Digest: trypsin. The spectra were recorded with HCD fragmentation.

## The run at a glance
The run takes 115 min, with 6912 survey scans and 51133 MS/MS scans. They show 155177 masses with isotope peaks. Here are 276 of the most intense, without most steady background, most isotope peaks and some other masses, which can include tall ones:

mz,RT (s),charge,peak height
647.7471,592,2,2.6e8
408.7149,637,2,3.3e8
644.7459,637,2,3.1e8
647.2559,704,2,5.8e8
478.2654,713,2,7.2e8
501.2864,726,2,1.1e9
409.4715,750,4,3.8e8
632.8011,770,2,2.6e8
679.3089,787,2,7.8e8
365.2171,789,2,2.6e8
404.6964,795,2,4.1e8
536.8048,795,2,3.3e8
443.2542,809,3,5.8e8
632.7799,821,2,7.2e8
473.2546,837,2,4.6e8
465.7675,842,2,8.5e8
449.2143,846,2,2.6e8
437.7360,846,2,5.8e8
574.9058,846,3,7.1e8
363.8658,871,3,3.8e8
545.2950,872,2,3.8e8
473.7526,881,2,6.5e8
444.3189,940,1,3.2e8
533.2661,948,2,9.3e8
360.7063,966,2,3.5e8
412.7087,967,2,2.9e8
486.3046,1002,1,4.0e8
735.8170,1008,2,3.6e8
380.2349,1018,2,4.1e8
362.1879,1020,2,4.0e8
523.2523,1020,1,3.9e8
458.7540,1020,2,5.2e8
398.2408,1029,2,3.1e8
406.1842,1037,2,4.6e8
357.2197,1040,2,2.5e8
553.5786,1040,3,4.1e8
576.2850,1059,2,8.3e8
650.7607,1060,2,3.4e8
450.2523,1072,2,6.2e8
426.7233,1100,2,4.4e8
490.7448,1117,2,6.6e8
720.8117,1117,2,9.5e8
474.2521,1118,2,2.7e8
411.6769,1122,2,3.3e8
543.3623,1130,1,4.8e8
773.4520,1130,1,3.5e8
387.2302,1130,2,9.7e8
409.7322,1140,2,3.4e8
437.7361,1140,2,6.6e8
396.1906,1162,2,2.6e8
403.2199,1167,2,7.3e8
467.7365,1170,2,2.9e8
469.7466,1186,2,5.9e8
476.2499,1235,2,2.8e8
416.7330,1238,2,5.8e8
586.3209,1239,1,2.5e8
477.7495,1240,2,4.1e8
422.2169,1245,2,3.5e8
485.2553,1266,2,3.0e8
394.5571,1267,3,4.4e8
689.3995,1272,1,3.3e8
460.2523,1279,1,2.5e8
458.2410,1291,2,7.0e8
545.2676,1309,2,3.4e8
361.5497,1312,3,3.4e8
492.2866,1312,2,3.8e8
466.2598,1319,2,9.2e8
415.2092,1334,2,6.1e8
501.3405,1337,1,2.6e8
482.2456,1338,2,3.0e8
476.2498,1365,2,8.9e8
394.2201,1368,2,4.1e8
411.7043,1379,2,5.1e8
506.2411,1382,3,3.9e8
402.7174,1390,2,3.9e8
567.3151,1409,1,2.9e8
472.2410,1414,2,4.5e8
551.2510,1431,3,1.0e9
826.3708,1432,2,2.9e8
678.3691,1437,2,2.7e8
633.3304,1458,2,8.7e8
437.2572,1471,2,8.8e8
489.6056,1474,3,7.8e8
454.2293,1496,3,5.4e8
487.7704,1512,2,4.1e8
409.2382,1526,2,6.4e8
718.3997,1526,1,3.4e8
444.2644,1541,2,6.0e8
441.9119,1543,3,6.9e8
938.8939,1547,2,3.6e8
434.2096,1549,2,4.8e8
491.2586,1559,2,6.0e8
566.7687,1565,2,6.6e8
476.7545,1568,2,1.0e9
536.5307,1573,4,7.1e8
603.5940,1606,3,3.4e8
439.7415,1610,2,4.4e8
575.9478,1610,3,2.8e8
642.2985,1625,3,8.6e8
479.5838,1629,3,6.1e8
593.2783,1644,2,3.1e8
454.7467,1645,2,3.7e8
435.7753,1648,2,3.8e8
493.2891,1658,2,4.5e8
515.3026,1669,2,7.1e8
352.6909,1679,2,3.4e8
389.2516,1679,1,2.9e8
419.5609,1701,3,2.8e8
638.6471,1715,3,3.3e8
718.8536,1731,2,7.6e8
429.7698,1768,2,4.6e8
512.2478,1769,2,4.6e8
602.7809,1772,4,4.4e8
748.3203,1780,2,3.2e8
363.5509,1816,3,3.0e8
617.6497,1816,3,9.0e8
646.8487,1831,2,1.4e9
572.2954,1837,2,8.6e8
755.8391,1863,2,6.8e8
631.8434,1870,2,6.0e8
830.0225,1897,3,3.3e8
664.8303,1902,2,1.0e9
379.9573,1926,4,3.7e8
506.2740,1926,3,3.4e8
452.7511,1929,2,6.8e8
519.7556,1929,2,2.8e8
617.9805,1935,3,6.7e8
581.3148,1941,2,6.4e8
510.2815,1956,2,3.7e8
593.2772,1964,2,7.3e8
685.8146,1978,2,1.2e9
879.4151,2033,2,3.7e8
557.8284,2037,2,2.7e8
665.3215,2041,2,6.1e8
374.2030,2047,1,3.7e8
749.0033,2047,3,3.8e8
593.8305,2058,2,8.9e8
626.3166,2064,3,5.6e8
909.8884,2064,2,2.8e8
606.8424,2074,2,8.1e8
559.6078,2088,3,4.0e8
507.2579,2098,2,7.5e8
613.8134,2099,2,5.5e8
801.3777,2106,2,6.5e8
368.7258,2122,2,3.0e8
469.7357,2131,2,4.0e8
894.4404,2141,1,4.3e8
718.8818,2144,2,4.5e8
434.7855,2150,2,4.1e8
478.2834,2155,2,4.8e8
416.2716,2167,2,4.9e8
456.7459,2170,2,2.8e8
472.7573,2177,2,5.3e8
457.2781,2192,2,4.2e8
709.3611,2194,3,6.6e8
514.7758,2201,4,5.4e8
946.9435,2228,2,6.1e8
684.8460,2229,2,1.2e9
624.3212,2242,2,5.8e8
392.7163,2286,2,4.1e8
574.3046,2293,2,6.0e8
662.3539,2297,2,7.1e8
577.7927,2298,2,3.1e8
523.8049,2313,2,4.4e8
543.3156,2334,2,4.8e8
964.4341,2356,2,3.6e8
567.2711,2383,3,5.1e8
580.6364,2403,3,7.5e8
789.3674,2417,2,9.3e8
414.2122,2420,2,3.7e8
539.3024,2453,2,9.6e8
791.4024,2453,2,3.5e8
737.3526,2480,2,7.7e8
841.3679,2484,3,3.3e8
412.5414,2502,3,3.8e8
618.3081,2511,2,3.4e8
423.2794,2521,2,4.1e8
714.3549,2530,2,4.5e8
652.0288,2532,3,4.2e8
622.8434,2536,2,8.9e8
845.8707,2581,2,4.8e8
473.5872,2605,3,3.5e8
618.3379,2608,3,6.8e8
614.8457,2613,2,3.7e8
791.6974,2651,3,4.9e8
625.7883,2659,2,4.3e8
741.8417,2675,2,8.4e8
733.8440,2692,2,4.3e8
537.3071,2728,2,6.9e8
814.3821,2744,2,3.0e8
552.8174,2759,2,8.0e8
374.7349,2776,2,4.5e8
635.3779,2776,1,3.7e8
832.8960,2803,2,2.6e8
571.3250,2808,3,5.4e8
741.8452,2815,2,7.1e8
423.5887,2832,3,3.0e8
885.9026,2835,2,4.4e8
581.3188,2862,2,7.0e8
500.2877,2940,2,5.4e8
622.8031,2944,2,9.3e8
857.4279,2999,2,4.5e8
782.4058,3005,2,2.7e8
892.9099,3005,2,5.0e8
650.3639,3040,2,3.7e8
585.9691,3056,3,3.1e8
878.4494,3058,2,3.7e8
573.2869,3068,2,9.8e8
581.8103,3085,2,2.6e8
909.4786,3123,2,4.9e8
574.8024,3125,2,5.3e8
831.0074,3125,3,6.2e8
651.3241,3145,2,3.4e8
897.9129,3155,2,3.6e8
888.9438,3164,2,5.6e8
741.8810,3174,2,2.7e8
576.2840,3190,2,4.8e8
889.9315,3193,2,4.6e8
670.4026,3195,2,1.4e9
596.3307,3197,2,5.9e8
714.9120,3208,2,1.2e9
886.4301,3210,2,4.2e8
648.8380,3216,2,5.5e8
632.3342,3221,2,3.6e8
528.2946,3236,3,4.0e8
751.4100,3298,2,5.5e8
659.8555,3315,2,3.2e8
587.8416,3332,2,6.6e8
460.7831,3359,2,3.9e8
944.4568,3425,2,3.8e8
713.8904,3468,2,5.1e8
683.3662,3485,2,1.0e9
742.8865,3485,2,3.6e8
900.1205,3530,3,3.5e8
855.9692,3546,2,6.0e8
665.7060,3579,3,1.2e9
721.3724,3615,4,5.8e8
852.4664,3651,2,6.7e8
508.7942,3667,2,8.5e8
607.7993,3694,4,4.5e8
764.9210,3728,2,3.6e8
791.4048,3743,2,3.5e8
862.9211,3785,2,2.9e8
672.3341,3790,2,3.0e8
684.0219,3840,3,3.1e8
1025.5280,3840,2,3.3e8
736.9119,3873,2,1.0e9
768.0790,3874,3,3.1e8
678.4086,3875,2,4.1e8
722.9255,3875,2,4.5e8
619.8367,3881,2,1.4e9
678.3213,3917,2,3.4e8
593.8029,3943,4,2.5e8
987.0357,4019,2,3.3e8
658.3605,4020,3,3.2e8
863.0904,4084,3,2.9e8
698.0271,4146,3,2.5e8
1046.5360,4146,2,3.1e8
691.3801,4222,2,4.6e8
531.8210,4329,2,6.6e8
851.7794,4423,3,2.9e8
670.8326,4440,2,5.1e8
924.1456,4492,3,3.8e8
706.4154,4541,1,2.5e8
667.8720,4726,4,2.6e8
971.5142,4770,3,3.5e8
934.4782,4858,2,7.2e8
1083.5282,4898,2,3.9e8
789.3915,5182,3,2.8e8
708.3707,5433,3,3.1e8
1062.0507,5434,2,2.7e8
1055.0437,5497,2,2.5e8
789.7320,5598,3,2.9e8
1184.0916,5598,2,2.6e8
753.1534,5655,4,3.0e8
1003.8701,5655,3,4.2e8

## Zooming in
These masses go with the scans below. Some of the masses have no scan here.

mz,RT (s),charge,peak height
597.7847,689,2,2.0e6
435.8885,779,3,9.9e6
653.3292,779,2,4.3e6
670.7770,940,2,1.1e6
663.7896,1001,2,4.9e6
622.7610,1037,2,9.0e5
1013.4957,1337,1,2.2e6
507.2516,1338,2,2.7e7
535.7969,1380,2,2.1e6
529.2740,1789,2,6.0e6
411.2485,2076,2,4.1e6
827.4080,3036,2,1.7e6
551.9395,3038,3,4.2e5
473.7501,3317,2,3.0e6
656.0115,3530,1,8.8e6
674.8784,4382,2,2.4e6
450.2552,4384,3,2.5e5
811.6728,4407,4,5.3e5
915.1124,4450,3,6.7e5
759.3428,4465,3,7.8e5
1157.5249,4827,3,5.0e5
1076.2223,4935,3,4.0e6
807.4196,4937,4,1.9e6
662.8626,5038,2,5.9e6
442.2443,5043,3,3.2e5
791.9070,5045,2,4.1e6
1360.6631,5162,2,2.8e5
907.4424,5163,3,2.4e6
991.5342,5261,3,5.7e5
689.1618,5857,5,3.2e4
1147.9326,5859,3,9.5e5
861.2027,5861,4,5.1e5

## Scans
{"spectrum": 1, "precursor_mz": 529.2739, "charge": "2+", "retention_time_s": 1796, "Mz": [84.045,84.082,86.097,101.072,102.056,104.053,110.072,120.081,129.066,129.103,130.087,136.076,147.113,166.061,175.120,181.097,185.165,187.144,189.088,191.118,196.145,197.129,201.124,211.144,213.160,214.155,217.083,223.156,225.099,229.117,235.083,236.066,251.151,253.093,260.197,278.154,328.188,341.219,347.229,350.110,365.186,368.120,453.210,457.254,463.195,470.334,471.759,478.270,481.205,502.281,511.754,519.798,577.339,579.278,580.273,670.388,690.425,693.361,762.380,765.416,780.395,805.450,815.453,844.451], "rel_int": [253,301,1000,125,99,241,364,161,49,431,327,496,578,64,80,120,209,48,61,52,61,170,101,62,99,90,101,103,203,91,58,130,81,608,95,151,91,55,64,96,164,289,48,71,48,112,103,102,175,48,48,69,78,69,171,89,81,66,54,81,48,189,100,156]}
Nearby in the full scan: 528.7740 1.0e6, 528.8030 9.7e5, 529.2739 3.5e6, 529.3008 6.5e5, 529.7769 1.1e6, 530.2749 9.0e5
Peptide: DHDIVLSMK [almost certain, 99%]
Assignments: 147.113: y1, 278.154: y2, 365.186: y3, 478.270: y4, 577.339: y5, 690.425: y6, 805.450: y7, 471.759: y8 2+, 253.093: b2, 368.120: b3, 481.205: b4, 580.273: b5, 693.361: b6, 780.395: b7, 129.103: y1-H2O, 130.087: y1-NH3, 235.083: b2-H2O, 350.110: b3-H2O, 463.195: b4-H2O, 762.380: b7-H2O, 225.099: a2, 453.210: a4, 185.165: int(IV-CO), 201.124: int(LS), 213.160: int(IV), 229.117: int(DI), 328.188: int(DIV), 84.082: imm K-NH3, 86.097: imm L/I, 104.053: imm M, 110.072: imm H

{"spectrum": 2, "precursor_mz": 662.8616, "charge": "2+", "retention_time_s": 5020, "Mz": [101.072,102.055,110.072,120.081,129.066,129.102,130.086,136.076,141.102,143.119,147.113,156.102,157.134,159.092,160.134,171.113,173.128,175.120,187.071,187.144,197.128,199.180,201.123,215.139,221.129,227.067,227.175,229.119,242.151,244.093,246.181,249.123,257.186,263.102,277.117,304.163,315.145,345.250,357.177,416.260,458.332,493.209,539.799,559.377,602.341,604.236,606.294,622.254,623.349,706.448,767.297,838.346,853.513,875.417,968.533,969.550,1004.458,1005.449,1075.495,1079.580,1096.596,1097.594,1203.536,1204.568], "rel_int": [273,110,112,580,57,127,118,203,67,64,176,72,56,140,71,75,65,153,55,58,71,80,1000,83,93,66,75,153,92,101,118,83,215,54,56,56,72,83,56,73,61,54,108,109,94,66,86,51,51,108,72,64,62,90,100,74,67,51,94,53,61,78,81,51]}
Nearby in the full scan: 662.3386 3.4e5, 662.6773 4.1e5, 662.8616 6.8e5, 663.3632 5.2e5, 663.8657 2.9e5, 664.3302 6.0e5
Peptide: DIQDFFTLVVK [almost certain, 99%]
Assignments: 147.113: y1, 246.181: y2, 345.250: y3, 458.332: y4, 559.377: y5, 706.448: y6, 853.513: y7, 968.533: y8, 1096.596: y9, 229.119: b2, 357.177: b3, 129.102: y1-H2O, 130.086: y1-NH3, 1079.580: y9-NH3, 539.799: y9-H2O 2+, 201.123: a2, 187.144: int(TL-CO), 197.128: int(TL-H2O), 215.139: int(TL), 221.129: int(FT-CO), 242.151: int(IQ), 244.093: int(QD), 249.123: int(FT), 263.102: int(DF), 101.072: imm Q, 120.081: imm F, 1097.594: y9 iso1

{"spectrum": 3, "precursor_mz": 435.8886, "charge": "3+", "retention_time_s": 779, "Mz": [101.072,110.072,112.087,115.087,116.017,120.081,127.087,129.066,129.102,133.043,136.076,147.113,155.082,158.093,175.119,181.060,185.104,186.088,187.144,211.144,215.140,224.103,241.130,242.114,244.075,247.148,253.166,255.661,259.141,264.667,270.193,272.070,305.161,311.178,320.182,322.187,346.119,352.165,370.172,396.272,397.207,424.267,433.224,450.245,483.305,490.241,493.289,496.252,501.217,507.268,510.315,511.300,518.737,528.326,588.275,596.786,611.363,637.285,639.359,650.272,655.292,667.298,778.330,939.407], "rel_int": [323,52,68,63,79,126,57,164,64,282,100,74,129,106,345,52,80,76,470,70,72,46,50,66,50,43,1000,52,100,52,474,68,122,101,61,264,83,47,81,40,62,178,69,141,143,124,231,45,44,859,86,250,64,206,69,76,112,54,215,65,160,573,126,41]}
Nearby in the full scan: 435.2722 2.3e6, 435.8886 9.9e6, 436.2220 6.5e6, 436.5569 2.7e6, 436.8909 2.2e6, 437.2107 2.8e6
Peptide: IRPGSQC[Carbamidomethyl]GQFR [almost certain, 99%]
Assignments: 175.119: y1, 322.187: y2, 450.245: y3, 507.268: y4, 667.298: y5, 939.407: y8, 518.737: y9 2+, 596.786: y10 2+, 270.193: b2, 424.267: b4, 511.300: b5, 639.359: b6, 320.182: b6 2+, 158.093: y1-NH3, 305.161: y2-NH3, 433.224: y3-NH3, 490.241: y4-NH3, 650.272: y5-NH3, 778.330: y6-NH3, 588.275: y10-NH3 2+, 253.166: b2-NH3, 127.087: b2-NH3 2+, 493.289: b5-H2O, 247.148: b5-H2O 2+, 311.178: b6-H2O 2+, 396.272: a4, 483.305: a5, 611.363: a6, 155.082: int(PG), 186.088: int(GQ), 224.103: int(PGS-H2O), 242.114: int(PGS), 346.119: int(QC[Carbamidomethyl]G), 370.172: int(PGSQ), 101.072: imm Q, 112.087: imm R-NH3, 120.081: imm F, 133.043: imm C(cam)

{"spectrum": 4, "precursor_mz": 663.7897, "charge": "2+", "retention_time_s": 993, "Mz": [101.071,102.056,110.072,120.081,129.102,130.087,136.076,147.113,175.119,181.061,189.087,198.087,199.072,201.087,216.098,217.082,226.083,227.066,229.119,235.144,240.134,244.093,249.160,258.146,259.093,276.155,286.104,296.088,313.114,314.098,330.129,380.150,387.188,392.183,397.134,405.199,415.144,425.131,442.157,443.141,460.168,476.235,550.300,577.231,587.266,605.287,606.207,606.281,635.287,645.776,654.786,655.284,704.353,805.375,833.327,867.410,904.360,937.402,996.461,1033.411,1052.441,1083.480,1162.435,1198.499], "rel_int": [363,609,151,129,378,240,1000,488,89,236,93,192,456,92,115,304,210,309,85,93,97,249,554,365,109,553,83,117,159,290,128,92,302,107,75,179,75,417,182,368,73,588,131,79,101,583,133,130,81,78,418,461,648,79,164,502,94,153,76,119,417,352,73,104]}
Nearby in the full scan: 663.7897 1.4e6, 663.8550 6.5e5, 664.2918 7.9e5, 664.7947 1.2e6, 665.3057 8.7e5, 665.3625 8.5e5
Peptide: QDSEYVEAEEK [almost certain, 99%]
Assignments: 147.113: y1, 276.155: y2, 405.199: y3, 476.235: y4, 704.353: y6, 867.410: y7, 996.461: y8, 1083.480: y9, 244.093: b2, 460.168: b4, 129.102: y1-H2O, 130.087: y1-NH3, 258.146: y2-H2O, 387.188: y3-H2O, 587.266: y5-H2O, 226.083: b2-H2O, 227.066: b2-NH3, 313.114: b3-H2O, 314.098: b3-NH3, 442.157: b4-H2O, 443.141: b4-NH3, 606.207: b5-NH3, 833.327: b7-H2O, 904.360: b8-H2O, 1033.411: b9-H2O, 101.071: a1, 216.098: a2, 654.786: precursor-H2O 2+, 189.087: int(SE-CO), 199.072: int(SE-H2O), 201.087: int(EA), 217.082: int(SE), 229.119: int(VE), 259.093: int(EE), 330.129: int(EAE), 392.183: int(EYV), 102.056: imm E, 136.076: imm Y, 655.284: precursor-H2O 2+ iso1

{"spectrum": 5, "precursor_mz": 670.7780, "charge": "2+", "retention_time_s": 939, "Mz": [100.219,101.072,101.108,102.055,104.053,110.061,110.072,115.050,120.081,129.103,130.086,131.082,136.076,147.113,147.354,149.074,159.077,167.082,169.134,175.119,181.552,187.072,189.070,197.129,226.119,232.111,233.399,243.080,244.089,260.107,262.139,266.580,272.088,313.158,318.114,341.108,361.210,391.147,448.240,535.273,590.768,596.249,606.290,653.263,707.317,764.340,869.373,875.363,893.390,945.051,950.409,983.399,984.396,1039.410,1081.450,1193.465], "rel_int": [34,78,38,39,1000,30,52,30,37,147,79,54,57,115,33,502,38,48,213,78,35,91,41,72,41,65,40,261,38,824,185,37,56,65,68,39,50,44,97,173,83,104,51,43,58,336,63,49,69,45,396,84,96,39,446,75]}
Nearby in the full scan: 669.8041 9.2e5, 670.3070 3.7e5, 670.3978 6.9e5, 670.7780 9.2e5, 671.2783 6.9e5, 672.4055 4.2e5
Peptide: MQMGEGGDSSVDK [almost certain, 99%]
Assignments: 147.113: y1, 262.139: y2, 361.210: y3, 448.240: y4, 535.273: y5, 707.317: y7, 764.340: y8, 893.390: y9, 950.409: y10, 1081.450: y11, 260.107: b2, 391.147: b3, 129.103: y1-H2O, 130.086: y1-NH3, 875.363: y9-H2O, 596.249: y12-H2O 2+, 243.080: b2-NH3, 232.111: a2, 115.050: int(GG), 159.077: int(GE-CO), 187.072: int(GE), 189.070: int(MG), 318.114: int(MGE), 101.072: imm Q, 101.108: imm K, 102.055: imm E, 104.053: imm M

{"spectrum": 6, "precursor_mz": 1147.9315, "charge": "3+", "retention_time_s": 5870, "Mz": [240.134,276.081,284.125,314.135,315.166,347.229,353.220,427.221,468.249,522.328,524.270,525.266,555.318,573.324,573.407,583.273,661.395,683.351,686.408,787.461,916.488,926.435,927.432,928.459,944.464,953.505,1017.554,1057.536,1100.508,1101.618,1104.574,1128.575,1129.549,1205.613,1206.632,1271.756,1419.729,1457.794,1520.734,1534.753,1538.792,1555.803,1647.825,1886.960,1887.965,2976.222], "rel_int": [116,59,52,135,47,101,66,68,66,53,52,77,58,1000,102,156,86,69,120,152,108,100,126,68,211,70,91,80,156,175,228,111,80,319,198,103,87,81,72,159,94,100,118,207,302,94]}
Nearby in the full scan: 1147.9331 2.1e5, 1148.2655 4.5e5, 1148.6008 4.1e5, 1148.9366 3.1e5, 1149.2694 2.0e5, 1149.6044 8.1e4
Peptide: EATQLMNGVLASLNLPAALDDVTSTETLPESLK [highly likely, 90%]
Assignments: 347.229: y3, 573.324: y5, 686.408: y6, 787.461: y7, 916.488: y8, 1017.554: y9, 1104.574: y10, 1205.613: y11, 1419.729: y13, 1534.753: y14, 1647.825: y15, 1886.960: y18, 944.464: b9, 1057.536: b10, 1128.575: b11, 1555.803: b15, 555.318: y5-H2O, 284.125: b3-H2O, 525.266: b5-H2O, 926.435: b9-H2O, 927.432: b9-NH3, 1538.792: b15-NH3, 240.134: int(PAA), 314.135: int(PES), 315.166: int(SLN), 353.220: int(LPAA), 427.221: int(LPES), 468.249: int(PAALD), 583.273: int(PAALDD), 1887.965: y18 iso1

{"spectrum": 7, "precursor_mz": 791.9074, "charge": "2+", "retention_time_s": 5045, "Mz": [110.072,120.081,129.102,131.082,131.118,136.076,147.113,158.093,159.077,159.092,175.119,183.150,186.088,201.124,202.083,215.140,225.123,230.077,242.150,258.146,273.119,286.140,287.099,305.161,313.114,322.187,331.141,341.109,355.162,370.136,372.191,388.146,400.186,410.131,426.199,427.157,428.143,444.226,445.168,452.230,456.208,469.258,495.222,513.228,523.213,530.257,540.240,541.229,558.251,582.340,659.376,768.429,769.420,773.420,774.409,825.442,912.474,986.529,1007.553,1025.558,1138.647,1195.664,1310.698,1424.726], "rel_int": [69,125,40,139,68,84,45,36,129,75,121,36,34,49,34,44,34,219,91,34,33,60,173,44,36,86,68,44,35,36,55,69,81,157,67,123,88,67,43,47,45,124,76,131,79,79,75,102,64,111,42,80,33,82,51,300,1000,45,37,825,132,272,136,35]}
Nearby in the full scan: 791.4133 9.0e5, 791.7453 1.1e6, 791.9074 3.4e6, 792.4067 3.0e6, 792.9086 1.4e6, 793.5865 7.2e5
Peptide: SANDGLISGWLFFR [almost certain, 99%]
Assignments: 175.119: y1, 322.187: y2, 469.258: y3, 582.340: y4, 768.429: y5, 825.442: y6, 912.474: y7, 1025.558: y8, 1138.647: y9, 1195.664: y10, 1310.698: y11, 1424.726: y12, 159.077: b2, 273.119: b3, 388.146: b4, 445.168: b5, 558.251: b6, 158.093: y1-NH3, 305.161: y2-NH3, 452.230: y3-NH3, 1007.553: y8-H2O, 370.136: b4-H2O, 427.157: b5-H2O, 428.143: b5-NH3, 540.240: b6-H2O, 541.229: b6-NH3, 131.082: a2, 530.257: a6, 186.088: int(AN), 201.124: int(IS), 202.083: int(ND-CO), 230.077: int(ND), 258.146: int(ISG), 286.140: int(DGL), 287.099: int(NDG), 331.141: int(SGW), 400.186: int(NDGL), 444.226: int(ISGW), 120.081: imm F, 159.092: imm W

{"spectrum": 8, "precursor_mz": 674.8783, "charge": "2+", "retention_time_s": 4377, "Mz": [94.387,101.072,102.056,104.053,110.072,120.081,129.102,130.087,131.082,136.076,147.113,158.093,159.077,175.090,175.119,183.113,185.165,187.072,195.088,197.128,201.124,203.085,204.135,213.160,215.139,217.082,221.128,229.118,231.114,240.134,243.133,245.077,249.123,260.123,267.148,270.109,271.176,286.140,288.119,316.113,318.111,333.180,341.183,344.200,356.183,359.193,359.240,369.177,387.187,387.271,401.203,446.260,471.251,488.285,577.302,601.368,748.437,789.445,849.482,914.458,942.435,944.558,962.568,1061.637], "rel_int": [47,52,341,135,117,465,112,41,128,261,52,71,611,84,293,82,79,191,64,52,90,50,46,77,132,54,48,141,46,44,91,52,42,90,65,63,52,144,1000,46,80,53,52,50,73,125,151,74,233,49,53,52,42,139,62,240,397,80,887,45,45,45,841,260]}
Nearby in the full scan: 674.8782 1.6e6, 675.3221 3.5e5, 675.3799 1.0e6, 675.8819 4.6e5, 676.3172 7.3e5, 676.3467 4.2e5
Peptide: TGEVLTFIEAIR [almost certain, 99%]
Assignments: 175.119: y1, 359.240: y3, 488.285: y4, 601.368: y5, 748.437: y6, 849.482: y7, 962.568: y8, 1061.637: y9, 159.077: b2, 288.119: b3, 387.187: b4, 158.093: y1-NH3, 271.176: y2-NH3, 944.558: y8-H2O, 270.109: b3-H2O, 369.177: b4-H2O, 131.082: a2, 260.123: a3, 359.193: a4, 185.165: int(VL-CO), 187.072: int(GE), 197.128: int(LT-H2O), 201.124: int(EV-CO), 213.160: int(VL), 215.139: int(LT), 221.128: int(TF-CO), 229.118: int(EV), 231.114: int(TF-H2O), 243.133: int(IE), 249.123: int(TF), 286.140: int(GEV), 102.056: imm E, 120.081: imm F

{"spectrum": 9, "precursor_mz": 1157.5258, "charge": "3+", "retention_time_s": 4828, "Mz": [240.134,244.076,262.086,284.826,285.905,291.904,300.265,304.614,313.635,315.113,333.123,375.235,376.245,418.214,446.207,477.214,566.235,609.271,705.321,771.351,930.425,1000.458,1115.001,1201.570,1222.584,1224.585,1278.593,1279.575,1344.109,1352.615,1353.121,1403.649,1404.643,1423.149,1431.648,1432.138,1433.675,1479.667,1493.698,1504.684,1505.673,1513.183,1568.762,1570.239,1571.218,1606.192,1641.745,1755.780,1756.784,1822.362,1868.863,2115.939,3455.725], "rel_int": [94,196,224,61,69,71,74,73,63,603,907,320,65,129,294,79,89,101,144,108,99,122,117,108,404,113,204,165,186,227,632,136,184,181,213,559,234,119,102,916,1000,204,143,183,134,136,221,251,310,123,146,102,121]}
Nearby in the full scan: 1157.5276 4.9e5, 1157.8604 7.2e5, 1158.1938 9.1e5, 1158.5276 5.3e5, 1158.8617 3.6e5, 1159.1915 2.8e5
Peptide: C[Carbamidomethyl]TALYGTPTMFIDMINHPEYANYNYDSIR [highly likely, 90%]
Assignments: 375.235: y3, 930.425: y7, 1278.593: y10, 1504.684: y12, 1641.745: y13, 1755.780: y14, 1868.863: y15, 1000.458: y16 2+, 1431.648: y24 2+, 1513.183: y25 2+, 262.086: b2, 333.123: b3, 446.207: b4, 609.271: b5, 1352.615: b23 2+, 1423.149: y24-NH3 2+, 244.076: b2-H2O, 315.113: b3-H2O, 1344.109: b23-NH3 2+, 418.214: a4, 1353.121: b23 2+ iso1, 1432.138: y24 2+ iso1, 1756.784: y14 iso1

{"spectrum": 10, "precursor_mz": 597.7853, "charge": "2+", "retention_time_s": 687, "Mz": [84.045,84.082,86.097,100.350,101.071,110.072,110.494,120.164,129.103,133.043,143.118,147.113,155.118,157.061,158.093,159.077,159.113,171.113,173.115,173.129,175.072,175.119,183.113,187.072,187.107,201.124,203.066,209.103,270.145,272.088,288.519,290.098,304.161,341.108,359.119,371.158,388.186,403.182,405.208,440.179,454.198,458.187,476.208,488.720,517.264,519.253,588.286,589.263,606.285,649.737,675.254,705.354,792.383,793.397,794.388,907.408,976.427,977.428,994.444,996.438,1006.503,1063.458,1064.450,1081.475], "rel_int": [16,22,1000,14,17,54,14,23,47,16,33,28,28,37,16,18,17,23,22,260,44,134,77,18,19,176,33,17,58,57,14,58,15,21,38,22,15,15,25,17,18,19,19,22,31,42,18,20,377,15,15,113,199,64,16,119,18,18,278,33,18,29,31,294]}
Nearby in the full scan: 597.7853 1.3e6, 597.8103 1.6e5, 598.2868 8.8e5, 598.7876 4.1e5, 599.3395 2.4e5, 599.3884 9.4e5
Peptide: ISSDSVSNTER [almost certain, 99%]
Assignments: 175.119: y1, 304.161: y2, 405.208: y3, 519.253: y4, 606.285: y5, 705.354: y6, 792.383: y7, 907.408: y8, 994.444: y9, 1081.475: y10, 201.124: b2, 403.182: b4, 158.093: y1-NH3, 388.186: y3-NH3, 976.427: y9-H2O, 488.720: y9-H2O 2+, 1063.458: y10-H2O, 1064.450: y10-NH3, 183.113: b2-H2O, 270.145: b3-H2O, 173.129: a2, 157.061: int(SS-H2O), 159.113: int(SV-CO), 175.072: int(SS), 187.107: int(SV), 203.066: int(SD), 272.088: int(SSD-H2O), 290.098: int(SSD), 84.045: imm E-H2O, 86.097: imm L/I, 977.428: y9-H2O iso1

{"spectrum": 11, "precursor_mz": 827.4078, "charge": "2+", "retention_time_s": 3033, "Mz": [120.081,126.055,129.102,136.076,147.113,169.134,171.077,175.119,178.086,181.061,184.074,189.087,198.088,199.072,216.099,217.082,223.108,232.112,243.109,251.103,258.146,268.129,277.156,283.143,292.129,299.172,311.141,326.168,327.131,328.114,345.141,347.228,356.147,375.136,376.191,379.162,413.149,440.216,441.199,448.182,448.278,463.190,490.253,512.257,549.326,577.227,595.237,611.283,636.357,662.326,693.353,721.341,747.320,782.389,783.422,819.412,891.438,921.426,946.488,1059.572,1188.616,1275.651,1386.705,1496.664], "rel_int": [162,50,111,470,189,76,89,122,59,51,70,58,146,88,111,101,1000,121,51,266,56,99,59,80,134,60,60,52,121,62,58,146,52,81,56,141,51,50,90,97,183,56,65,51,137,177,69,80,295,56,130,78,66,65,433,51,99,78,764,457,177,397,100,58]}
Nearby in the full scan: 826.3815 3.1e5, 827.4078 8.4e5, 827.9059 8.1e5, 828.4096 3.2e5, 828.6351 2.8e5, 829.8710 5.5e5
Peptide: SYQSEIYFSTTSLK [almost certain, 99%]
Assignments: 147.113: y1, 347.228: y3, 448.278: y4, 549.326: y5, 636.357: y6, 783.422: y7, 946.488: y8, 1059.572: y9, 1188.616: y10, 1275.651: y11, 251.103: b2, 379.162: b3, 595.237: b5, 129.102: y1-H2O, 693.353: y12-H2O 2+, 448.182: b4-H2O, 577.227: b5-H2O, 223.108: a2, 171.077: int(ST-H2O), 189.087: int(ST), 198.088: int(QS-H2O), 199.072: int(SE-H2O), 216.099: int(QS), 217.082: int(SE), 277.156: int(IY), 283.143: int(YF-CO), 292.129: int(YQ), 311.141: int(YF), 327.131: int(QSE-H2O), 345.141: int(QSE), 120.081: imm F, 136.076: imm Y

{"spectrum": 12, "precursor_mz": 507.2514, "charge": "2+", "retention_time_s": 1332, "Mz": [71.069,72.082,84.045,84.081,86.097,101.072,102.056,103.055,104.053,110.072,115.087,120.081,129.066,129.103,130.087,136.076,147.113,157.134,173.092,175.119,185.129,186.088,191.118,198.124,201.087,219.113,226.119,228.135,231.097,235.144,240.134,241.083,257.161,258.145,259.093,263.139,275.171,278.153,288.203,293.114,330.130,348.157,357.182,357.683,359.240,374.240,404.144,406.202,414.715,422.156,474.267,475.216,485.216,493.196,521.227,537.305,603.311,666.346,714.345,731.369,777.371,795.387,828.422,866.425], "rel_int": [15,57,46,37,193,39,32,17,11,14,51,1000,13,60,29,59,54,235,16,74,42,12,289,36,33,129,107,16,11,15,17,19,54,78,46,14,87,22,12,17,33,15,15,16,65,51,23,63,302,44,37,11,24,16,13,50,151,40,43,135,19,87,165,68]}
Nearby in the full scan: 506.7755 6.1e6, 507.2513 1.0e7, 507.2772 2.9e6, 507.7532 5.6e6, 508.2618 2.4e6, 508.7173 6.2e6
Peptide: FAEEYVQK [almost certain, 99%]
Assignments: 147.113: y1, 275.171: y2, 374.240: y3, 537.305: y4, 666.346: y5, 795.387: y6, 866.425: y7, 219.113: b2, 348.157: b3, 129.103: y1-H2O, 130.087: y1-NH3, 257.161: y2-H2O, 258.145: y2-NH3, 777.371: y6-H2O, 191.118: a2, 173.092: int(AE-CO), 201.087: int(AE), 228.135: int(VQ), 231.097: int(EE-CO), 235.144: int(YV-CO), 241.083: int(EE-H2O), 259.093: int(EE), 263.139: int(YV), 293.114: int(EY), 330.130: int(AEE), 404.144: int(EEY-H2O), 422.156: int(EEY), 493.196: int(AEEY), 521.227: int(EEYV), 72.082: imm V, 84.045: imm E-H2O, 84.081: imm K-NH3, 101.072: imm Q, 102.056: imm E, 120.081: imm F, 136.076: imm Y
Likely co-fragmented peptide: AIPQEDAIR (2+), giving 175.119: y1, 185.129: b2, 288.203: y2, 359.240: y3, 474.267: y4, 603.311: y5, 731.369: y6, 828.422: y7

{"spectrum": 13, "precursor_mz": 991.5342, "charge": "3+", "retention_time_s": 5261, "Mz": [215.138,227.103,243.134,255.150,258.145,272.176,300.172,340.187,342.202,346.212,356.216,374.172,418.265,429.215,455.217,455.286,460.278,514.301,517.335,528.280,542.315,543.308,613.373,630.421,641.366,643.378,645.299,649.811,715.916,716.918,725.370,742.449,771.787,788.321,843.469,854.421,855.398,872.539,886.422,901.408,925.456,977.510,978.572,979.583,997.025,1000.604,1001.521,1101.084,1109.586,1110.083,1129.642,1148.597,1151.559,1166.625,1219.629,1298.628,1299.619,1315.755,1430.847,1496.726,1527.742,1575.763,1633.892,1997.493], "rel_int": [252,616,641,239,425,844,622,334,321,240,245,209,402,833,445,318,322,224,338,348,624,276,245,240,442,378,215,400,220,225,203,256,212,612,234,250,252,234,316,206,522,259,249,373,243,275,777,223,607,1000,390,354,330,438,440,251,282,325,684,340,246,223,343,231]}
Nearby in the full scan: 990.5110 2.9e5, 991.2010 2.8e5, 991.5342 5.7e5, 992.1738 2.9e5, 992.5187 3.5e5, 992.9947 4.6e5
Peptide: WIELVIPEIDMSDPEIIHVVTPVAQK as its M+1 isotope [highly likely, 90%]
Assignments: 346.212: y3, 643.378: y6, 742.449: y7, 978.572: y9, 1430.847: y13, 715.916: y13 2+, 1109.586: y20 2+, 300.172: b2, 429.215: b3, 641.366: b5, 258.145: y2-NH3, 1315.755: y12-H2O, 272.176: a2, 613.373: a5, 340.187: int(IPE), 342.202: int(ELV), 455.217: int(PEID), 455.286: int(IELV), 979.583: y9 iso1, 1110.083: y20 2+ iso1

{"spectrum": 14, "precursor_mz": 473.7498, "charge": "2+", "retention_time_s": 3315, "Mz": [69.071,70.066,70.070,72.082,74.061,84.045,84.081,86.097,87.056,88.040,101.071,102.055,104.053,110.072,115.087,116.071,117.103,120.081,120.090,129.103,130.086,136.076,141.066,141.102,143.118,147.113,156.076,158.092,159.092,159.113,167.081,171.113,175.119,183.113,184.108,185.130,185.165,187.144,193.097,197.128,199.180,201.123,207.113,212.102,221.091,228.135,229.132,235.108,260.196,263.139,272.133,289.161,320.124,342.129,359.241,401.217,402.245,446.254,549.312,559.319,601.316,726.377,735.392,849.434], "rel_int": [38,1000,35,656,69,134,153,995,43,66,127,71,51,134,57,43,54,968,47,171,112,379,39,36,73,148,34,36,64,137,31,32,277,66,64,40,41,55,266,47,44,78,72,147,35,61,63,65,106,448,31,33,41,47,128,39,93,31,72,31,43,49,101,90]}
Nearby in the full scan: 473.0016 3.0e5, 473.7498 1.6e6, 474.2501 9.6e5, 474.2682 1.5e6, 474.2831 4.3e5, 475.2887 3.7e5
Peptide: PNWFLNR [highly likely, 90%]
Assignments: 175.119: y1, 289.161: y2, 402.245: y3, 549.312: y4, 735.392: y5, 849.434: y6, 212.102: b2, 158.092: y1-NH3, 272.133: y2-NH3, 184.108: a2, 228.135: int(LN), 70.066: imm P, 86.097: imm L/I, 87.056: imm N, 120.081: imm F, 159.092: imm W

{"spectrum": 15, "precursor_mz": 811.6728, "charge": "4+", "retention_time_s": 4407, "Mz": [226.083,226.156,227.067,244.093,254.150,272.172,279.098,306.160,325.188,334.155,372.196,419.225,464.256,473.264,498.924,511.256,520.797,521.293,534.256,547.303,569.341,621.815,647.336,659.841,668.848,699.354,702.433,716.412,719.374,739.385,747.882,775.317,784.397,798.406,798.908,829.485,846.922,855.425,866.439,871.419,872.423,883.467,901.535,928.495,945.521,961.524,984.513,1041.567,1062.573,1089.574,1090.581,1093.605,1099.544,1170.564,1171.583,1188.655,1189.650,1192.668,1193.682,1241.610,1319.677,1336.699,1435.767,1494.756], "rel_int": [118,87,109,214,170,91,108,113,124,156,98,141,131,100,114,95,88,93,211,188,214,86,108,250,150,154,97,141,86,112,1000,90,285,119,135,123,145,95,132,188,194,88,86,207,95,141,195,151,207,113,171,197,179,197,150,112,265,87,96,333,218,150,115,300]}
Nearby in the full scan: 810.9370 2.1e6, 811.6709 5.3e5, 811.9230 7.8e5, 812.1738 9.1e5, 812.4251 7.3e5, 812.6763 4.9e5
Peptide: QDPLVAHLALYDVVNTPGVAADLSHIDSNAK [almost certain, 99%]
Assignments: 419.225: y4, 534.256: y5, 647.336: y6, 784.397: y7, 871.419: y8, 984.513: y9, 1099.544: y10, 1170.564: y11, 1241.610: y12, 699.354: y14 2+, 1494.756: y15, 747.882: y15 2+, 498.924: y15 3+, 798.406: y16 2+, 855.425: y17 2+, 244.093: b2, 945.521: b9, 473.264: b9 2+, 1336.699: b12, 668.848: b12 2+, 1435.767: b13, 866.439: b25 3+, 846.922: y17-NH3 2+, 226.083: b2-H2O, 227.067: b2-NH3, 372.196: b7-H2O 2+, 928.495: b9-NH3, 464.256: b9-H2O 2+, 1041.567: b10-NH3, 520.797: b10-H2O 2+, 521.293: b10-NH3 2+, 1319.677: b12-NH3, 659.841: b12-H2O 2+, 254.150: int(PGV), 279.098: int(YD), 325.188: int(PGVA), 798.908: y16 2+ iso1, 872.423: y8 iso1

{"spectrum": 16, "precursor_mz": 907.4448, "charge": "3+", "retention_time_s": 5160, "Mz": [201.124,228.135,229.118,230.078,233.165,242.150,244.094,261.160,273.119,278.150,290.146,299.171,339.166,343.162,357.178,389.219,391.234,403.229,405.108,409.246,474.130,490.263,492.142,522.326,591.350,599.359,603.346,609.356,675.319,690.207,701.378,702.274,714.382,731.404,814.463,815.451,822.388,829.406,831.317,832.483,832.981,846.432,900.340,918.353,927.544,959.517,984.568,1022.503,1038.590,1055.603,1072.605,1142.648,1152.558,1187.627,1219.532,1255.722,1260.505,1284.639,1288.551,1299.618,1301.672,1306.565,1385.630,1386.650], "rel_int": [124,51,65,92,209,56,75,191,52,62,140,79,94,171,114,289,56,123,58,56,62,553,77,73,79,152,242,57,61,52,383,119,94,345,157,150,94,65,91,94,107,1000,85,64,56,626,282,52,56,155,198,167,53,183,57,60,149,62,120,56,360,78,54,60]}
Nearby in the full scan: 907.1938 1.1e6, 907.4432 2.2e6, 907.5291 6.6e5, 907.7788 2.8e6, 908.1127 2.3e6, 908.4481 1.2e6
Peptide: FLQPISEC[Carbamidomethyl]DESINDLIDQISIDR [almost certain, 99%]
Assignments: 290.146: y2, 403.229: y3, 490.263: y4, 603.346: y5, 731.404: y6, 846.432: y7, 959.517: y8, 1072.605: y9, 1187.627: y10, 1301.672: y11, 261.160: b2, 389.219: b3, 599.359: b5, 1219.532: b10, 1306.565: b11, 273.119: y2-NH3, 714.382: y6-NH3, 829.406: y7-NH3, 1284.639: y11-NH3, 1288.551: b11-H2O, 233.165: a2, 201.124: int(IS), 228.135: int(IN), 229.118: int(DL), 230.078: int(ND), 242.150: int(LQ), 244.094: int(DQ), 343.162: int(IND), 357.178: int(IDQ), 405.108: int(EC[Carbamidomethyl]D), 492.142: int(SEC[Carbamidomethyl]D), 702.274: int(PISEC[Carbamidomethyl]D)
Likely co-fragmented peptide: LANITTINTLPPTLLSAGILPQMVAR (3+), giving 299.171: b3, 701.378: y6, 814.463: y7, 927.544: y8, 984.568: y9, 1055.603: y10, 1255.722: y12

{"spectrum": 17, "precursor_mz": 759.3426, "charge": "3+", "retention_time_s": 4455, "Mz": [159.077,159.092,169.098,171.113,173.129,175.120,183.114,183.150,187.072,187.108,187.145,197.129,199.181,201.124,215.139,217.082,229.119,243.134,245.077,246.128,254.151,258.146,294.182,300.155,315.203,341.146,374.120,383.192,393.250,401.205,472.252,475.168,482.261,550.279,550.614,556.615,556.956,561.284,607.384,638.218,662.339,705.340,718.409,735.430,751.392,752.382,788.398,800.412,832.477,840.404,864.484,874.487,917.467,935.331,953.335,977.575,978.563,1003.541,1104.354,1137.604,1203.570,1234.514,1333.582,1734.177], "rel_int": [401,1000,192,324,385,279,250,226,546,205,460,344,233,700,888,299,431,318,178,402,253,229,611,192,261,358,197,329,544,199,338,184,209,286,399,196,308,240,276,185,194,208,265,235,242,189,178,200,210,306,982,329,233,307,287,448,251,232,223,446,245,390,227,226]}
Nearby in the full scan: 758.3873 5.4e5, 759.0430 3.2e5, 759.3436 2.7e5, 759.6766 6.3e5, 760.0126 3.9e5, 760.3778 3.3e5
Peptide: GETDEEYEWC[Carbamidomethyl]IEQTIVFK [almost certain, 99%]
Assignments: 294.182: y2, 393.250: y3, 197.129: y3 2+, 607.384: y5, 735.430: y6, 864.484: y7, 977.575: y8, 1137.604: y9, 662.339: y10 2+, 187.072: b2, 953.335: b8, 718.409: y6-NH3, 935.331: b8-H2O, 159.077: a2, 374.120: int(DEE), 475.168: int(ETDE), 159.092: imm W

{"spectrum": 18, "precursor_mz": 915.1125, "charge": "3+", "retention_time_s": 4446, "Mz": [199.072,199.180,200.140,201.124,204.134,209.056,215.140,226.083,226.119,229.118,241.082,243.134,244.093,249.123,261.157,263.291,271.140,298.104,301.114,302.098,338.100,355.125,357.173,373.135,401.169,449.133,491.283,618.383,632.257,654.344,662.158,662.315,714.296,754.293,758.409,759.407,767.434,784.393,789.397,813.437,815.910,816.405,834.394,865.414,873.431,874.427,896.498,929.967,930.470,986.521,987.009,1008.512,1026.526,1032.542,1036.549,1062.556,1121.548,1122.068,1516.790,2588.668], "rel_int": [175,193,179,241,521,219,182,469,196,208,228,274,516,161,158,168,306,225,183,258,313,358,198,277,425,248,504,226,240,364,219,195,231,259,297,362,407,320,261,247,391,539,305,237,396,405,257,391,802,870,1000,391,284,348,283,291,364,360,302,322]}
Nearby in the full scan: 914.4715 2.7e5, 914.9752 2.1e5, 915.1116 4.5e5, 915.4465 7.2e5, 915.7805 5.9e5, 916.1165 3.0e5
Peptide: ENEEGNVLLDDGAQNLHQLYSSLGK [almost certain, 99%]
Assignments: 204.134: y2, 491.283: y5, 654.344: y6, 767.434: y7, 1032.542: y9, 758.409: y14 2+, 815.910: y15 2+, 873.431: y16 2+, 929.967: y17 2+, 986.521: y18 2+, 244.093: b2, 373.135: b3, 226.083: b2-H2O, 355.125: b3-H2O, 754.293: b7-H2O, 271.140: int(GNV), 301.114: int(EGN), 401.169: int(LDDG), 816.405: y15 2+ iso1, 930.470: y17 2+ iso1

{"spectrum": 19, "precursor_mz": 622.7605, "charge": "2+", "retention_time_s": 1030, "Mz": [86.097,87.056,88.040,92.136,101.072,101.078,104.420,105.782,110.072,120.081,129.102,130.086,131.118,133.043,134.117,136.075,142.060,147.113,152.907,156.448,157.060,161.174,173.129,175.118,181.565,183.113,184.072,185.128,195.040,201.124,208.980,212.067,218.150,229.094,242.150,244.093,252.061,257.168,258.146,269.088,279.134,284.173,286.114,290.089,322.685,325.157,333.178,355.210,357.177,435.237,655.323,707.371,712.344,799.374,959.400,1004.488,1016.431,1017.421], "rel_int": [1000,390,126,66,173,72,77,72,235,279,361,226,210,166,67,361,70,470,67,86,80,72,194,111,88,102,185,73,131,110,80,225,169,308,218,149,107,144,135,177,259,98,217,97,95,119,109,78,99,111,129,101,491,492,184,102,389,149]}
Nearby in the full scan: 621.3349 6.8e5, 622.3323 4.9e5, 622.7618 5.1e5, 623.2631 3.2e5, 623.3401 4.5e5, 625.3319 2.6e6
Peptide: NNGC[Carbamidomethyl]SGGYRPY [almost certain, 99%]
Assignments: 279.134: y2, 435.237: y3, 655.323: y5, 712.344: y6, 799.374: y7, 959.400: y8, 1016.431: y9, 229.094: b2, 286.114: b3, 212.067: b2-NH3, 269.088: b3-NH3, 87.056: a1, 133.043: imm C(cam), 136.075: imm Y

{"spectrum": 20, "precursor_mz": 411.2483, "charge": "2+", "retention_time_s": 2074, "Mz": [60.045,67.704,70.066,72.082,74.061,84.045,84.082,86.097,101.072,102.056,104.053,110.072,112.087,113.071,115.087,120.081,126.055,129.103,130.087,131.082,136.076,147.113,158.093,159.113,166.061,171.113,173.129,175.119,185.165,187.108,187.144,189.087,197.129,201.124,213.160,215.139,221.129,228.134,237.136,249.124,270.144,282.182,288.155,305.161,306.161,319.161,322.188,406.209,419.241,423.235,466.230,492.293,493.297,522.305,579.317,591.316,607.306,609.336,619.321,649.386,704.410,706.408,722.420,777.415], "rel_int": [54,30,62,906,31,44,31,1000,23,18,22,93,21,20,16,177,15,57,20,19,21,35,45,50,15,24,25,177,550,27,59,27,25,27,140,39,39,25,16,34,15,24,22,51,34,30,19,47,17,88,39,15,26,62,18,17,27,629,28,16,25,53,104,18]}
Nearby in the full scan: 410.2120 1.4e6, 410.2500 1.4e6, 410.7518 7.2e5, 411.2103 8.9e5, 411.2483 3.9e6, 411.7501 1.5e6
Peptide: VLSVTFR [almost certain, 99%]
Assignments: 175.119: y1, 322.188: y2, 423.235: y3, 522.305: y4, 609.336: y5, 722.420: y6, 213.160: b2, 158.093: y1-NH3, 305.161: y2-NH3, 406.209: y3-NH3, 704.410: y6-H2O, 282.182: b3-H2O, 185.165: a2, 159.113: int(SV-CO), 173.129: int(LS-CO), 187.108: int(SV), 201.124: int(LS), 221.129: int(TF-CO), 249.124: int(TF), 270.144: int(SVT-H2O), 288.155: int(SVT), 60.045: imm S, 72.082: imm V, 74.061: imm T, 86.097: imm L/I, 112.087: imm R-NH3, 120.081: imm F

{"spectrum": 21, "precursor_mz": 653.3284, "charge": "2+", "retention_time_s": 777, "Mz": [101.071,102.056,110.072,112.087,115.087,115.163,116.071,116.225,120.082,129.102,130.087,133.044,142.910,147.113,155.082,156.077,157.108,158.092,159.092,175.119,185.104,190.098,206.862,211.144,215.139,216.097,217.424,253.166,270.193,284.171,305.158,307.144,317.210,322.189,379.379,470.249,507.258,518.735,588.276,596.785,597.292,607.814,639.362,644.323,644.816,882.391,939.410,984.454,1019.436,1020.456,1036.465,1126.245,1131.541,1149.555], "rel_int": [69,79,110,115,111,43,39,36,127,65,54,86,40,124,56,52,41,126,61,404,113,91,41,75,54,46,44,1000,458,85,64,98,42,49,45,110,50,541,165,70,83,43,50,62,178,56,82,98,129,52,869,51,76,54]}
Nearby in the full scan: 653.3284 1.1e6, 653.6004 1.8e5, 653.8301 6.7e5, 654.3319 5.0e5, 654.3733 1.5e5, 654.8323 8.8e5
Same neutral mass as scan 3, at another charge and at about the same time. Recurring here: that scan's b2, b6, y1, y2, y8, y9 2+ and y10 2+.
Peptide: IRPGSQC[Carbamidomethyl]GQFR [almost certain, 99%]
Assignments: 175.119: y1, 322.189: y2, 882.391: y7, 939.410: y8, 1036.465: y9, 518.735: y9 2+, 596.785: y10 2+, 270.193: b2, 639.362: b6, 1131.541: b10, 157.108: y1-H2O, 158.092: y1-NH3, 305.158: y2-NH3, 1019.436: y9-NH3, 588.276: y10-NH3 2+, 253.166: b2-NH3, 644.323: precursor-H2O 2+, 644.816: precursor-NH3 2+, 155.082: int(PG), 216.097: int(SQ), 101.071: imm Q, 112.087: imm R-NH3, 120.082: imm F, 133.044: imm C(cam), 597.292: y10 2+ iso1

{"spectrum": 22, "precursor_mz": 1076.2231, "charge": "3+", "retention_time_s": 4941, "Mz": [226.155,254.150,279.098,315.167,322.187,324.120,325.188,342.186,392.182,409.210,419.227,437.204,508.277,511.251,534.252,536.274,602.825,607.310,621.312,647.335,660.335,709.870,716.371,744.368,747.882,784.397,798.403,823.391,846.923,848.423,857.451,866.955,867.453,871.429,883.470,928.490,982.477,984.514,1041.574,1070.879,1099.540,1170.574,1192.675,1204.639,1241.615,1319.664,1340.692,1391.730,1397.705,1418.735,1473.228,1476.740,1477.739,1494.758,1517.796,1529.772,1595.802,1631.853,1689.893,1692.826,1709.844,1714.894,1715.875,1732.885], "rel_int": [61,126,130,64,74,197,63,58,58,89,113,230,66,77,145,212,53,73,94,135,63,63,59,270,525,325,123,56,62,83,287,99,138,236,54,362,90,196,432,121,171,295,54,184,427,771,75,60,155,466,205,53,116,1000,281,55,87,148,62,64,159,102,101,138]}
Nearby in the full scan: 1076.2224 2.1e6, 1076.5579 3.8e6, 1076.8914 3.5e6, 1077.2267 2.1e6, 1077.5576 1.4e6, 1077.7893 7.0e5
Against scan 15, this peptide measures about 17.01 Da lighter. Shared peaks include that scan's y8, y9, y10, y11, y12, y15, y15 2+ and y16 2+. Shifted by that mass, divided by the ion's charge: scan 15's b9 to 928.490, b12 to 1319.664, b12 2+ to 660.335, b13 to 1418.735.
Peptide: [Gln->pyro-Glu]-QDPLVAHLALYDVVNTPGVAADLSHIDSNAK [almost certain, 99%]
Assignments: 419.227: y4, 534.252: y5, 647.335: y6, 784.397: y7, 871.429: y8, 984.514: y9, 1099.540: y10, 1170.574: y11, 1241.615: y12, 621.312: y12 2+, 1340.692: y13, 1397.705: y14, 1494.758: y15, 747.882: y15 2+, 1595.802: y16, 798.403: y16 2+, 1709.844: y17, 324.120: b3, 437.204: b4, 536.274: b5, 607.310: b6, 744.368: b7, 857.451: b8, 928.490: b9, 1041.574: b10, 1204.639: b11, 602.825: b11 2+, 1319.664: b12, 660.335: b12 2+, 1418.735: b13, 709.870: b13 2+, 1517.796: b14, 1631.853: b15, 1732.885: b16, 866.955: b16 2+, 315.167: y3-NH3, 1476.740: y15-H2O, 1477.739: y15-NH3, 1692.826: y17-NH3, 846.923: y17-NH3 2+, 1714.894: b16-H2O, 1715.875: b16-NH3, 409.210: a4, 508.277: a5, 716.371: a7, 254.150: int(PGV), 279.098: int(YD), 322.187: int(AHL), 325.188: int(PGVA), 392.182: int(LYD), 511.251: int(PGVAAD), 867.453: b16 2+ iso1

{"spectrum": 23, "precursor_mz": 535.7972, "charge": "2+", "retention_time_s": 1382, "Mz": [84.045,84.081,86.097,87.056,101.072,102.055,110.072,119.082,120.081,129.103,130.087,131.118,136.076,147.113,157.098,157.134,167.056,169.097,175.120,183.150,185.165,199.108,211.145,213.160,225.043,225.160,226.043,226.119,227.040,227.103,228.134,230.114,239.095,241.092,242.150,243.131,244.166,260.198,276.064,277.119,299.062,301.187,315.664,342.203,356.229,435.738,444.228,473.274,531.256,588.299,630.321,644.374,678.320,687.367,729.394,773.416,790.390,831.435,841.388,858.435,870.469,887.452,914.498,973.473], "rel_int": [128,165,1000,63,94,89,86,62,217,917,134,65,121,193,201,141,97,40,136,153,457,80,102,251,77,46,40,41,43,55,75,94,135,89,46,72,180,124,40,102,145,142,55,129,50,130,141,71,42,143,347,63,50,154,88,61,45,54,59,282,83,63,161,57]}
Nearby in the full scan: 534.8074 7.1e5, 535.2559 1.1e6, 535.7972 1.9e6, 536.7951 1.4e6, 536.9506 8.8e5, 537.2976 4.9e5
Peptide: GVGGLVDTQPK [almost certain, 99%]
Assignments: 147.113: y1, 244.166: y2, 473.274: y4, 588.299: y5, 687.367: y6, 914.498: y9, 157.098: b2, 130.087: y1-NH3, 129.103: a2, 228.134: int(GGL), 84.045: imm Q-NH3, 84.081: imm K-NH3, 86.097: imm L/I, 101.072: imm Q

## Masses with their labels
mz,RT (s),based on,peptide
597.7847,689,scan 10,ISSDSVSNTER
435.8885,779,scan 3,IRPGSQC[Carbamidomethyl]GQFR
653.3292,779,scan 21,IRPGSQC[Carbamidomethyl]GQFR
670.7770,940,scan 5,MQMGEGGDSSVDK
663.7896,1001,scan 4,QDSEYVEAEEK
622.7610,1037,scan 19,NNGC[Carbamidomethyl]SGGYRPY
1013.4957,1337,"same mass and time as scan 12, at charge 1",FAEEYVQK
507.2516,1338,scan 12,FAEEYVQK
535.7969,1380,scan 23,GVGGLVDTQPK
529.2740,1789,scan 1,DHDIVLSMK
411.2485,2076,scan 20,VLSVTFR
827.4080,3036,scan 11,SYQSEIYFSTTSLK
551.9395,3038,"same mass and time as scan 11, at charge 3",SYQSEIYFSTTSLK
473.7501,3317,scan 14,PNWFLNR
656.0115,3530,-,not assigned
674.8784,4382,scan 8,TGEVLTFIEAIR
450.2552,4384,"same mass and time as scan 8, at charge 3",TGEVLTFIEAIR
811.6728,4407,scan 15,QDPLVAHLALYDVVNTPGVAADLSHIDSNAK
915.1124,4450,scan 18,ENEEGNVLLDDGAQNLHQLYSSLGK
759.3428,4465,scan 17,GETDEEYEWC[Carbamidomethyl]IEQTIVFK
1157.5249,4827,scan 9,C[Carbamidomethyl]TALYGTPTMFIDMINHPEYANYNYDSIR
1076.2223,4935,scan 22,[Gln->pyro-Glu]-QDPLVAHLALYDVVNTPGVAADLSHIDSNAK
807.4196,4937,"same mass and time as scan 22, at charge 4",[Gln->pyro-Glu]-QDPLVAHLALYDVVNTPGVAADLSHIDSNAK
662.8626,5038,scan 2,DIQDFFTLVVK
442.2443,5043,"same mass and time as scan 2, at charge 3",DIQDFFTLVVK
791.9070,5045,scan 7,SANDGLISGWLFFR
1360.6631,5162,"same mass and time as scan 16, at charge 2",FLQPISEC[Carbamidomethyl]DESINDLIDQISIDR
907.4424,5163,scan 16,FLQPISEC[Carbamidomethyl]DESINDLIDQISIDR
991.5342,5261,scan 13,WIELVIPEIDMSDPEIIHVVTPVAQK as its M+1 isotope
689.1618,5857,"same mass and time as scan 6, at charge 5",EATQLMNGVLASLNLPAALDDVTSTETLPESLK
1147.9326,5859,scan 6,EATQLMNGVLASLNLPAALDDVTSTETLPESLK
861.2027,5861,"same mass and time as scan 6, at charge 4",EATQLMNGVLASLNLPAALDDVTSTETLPESLK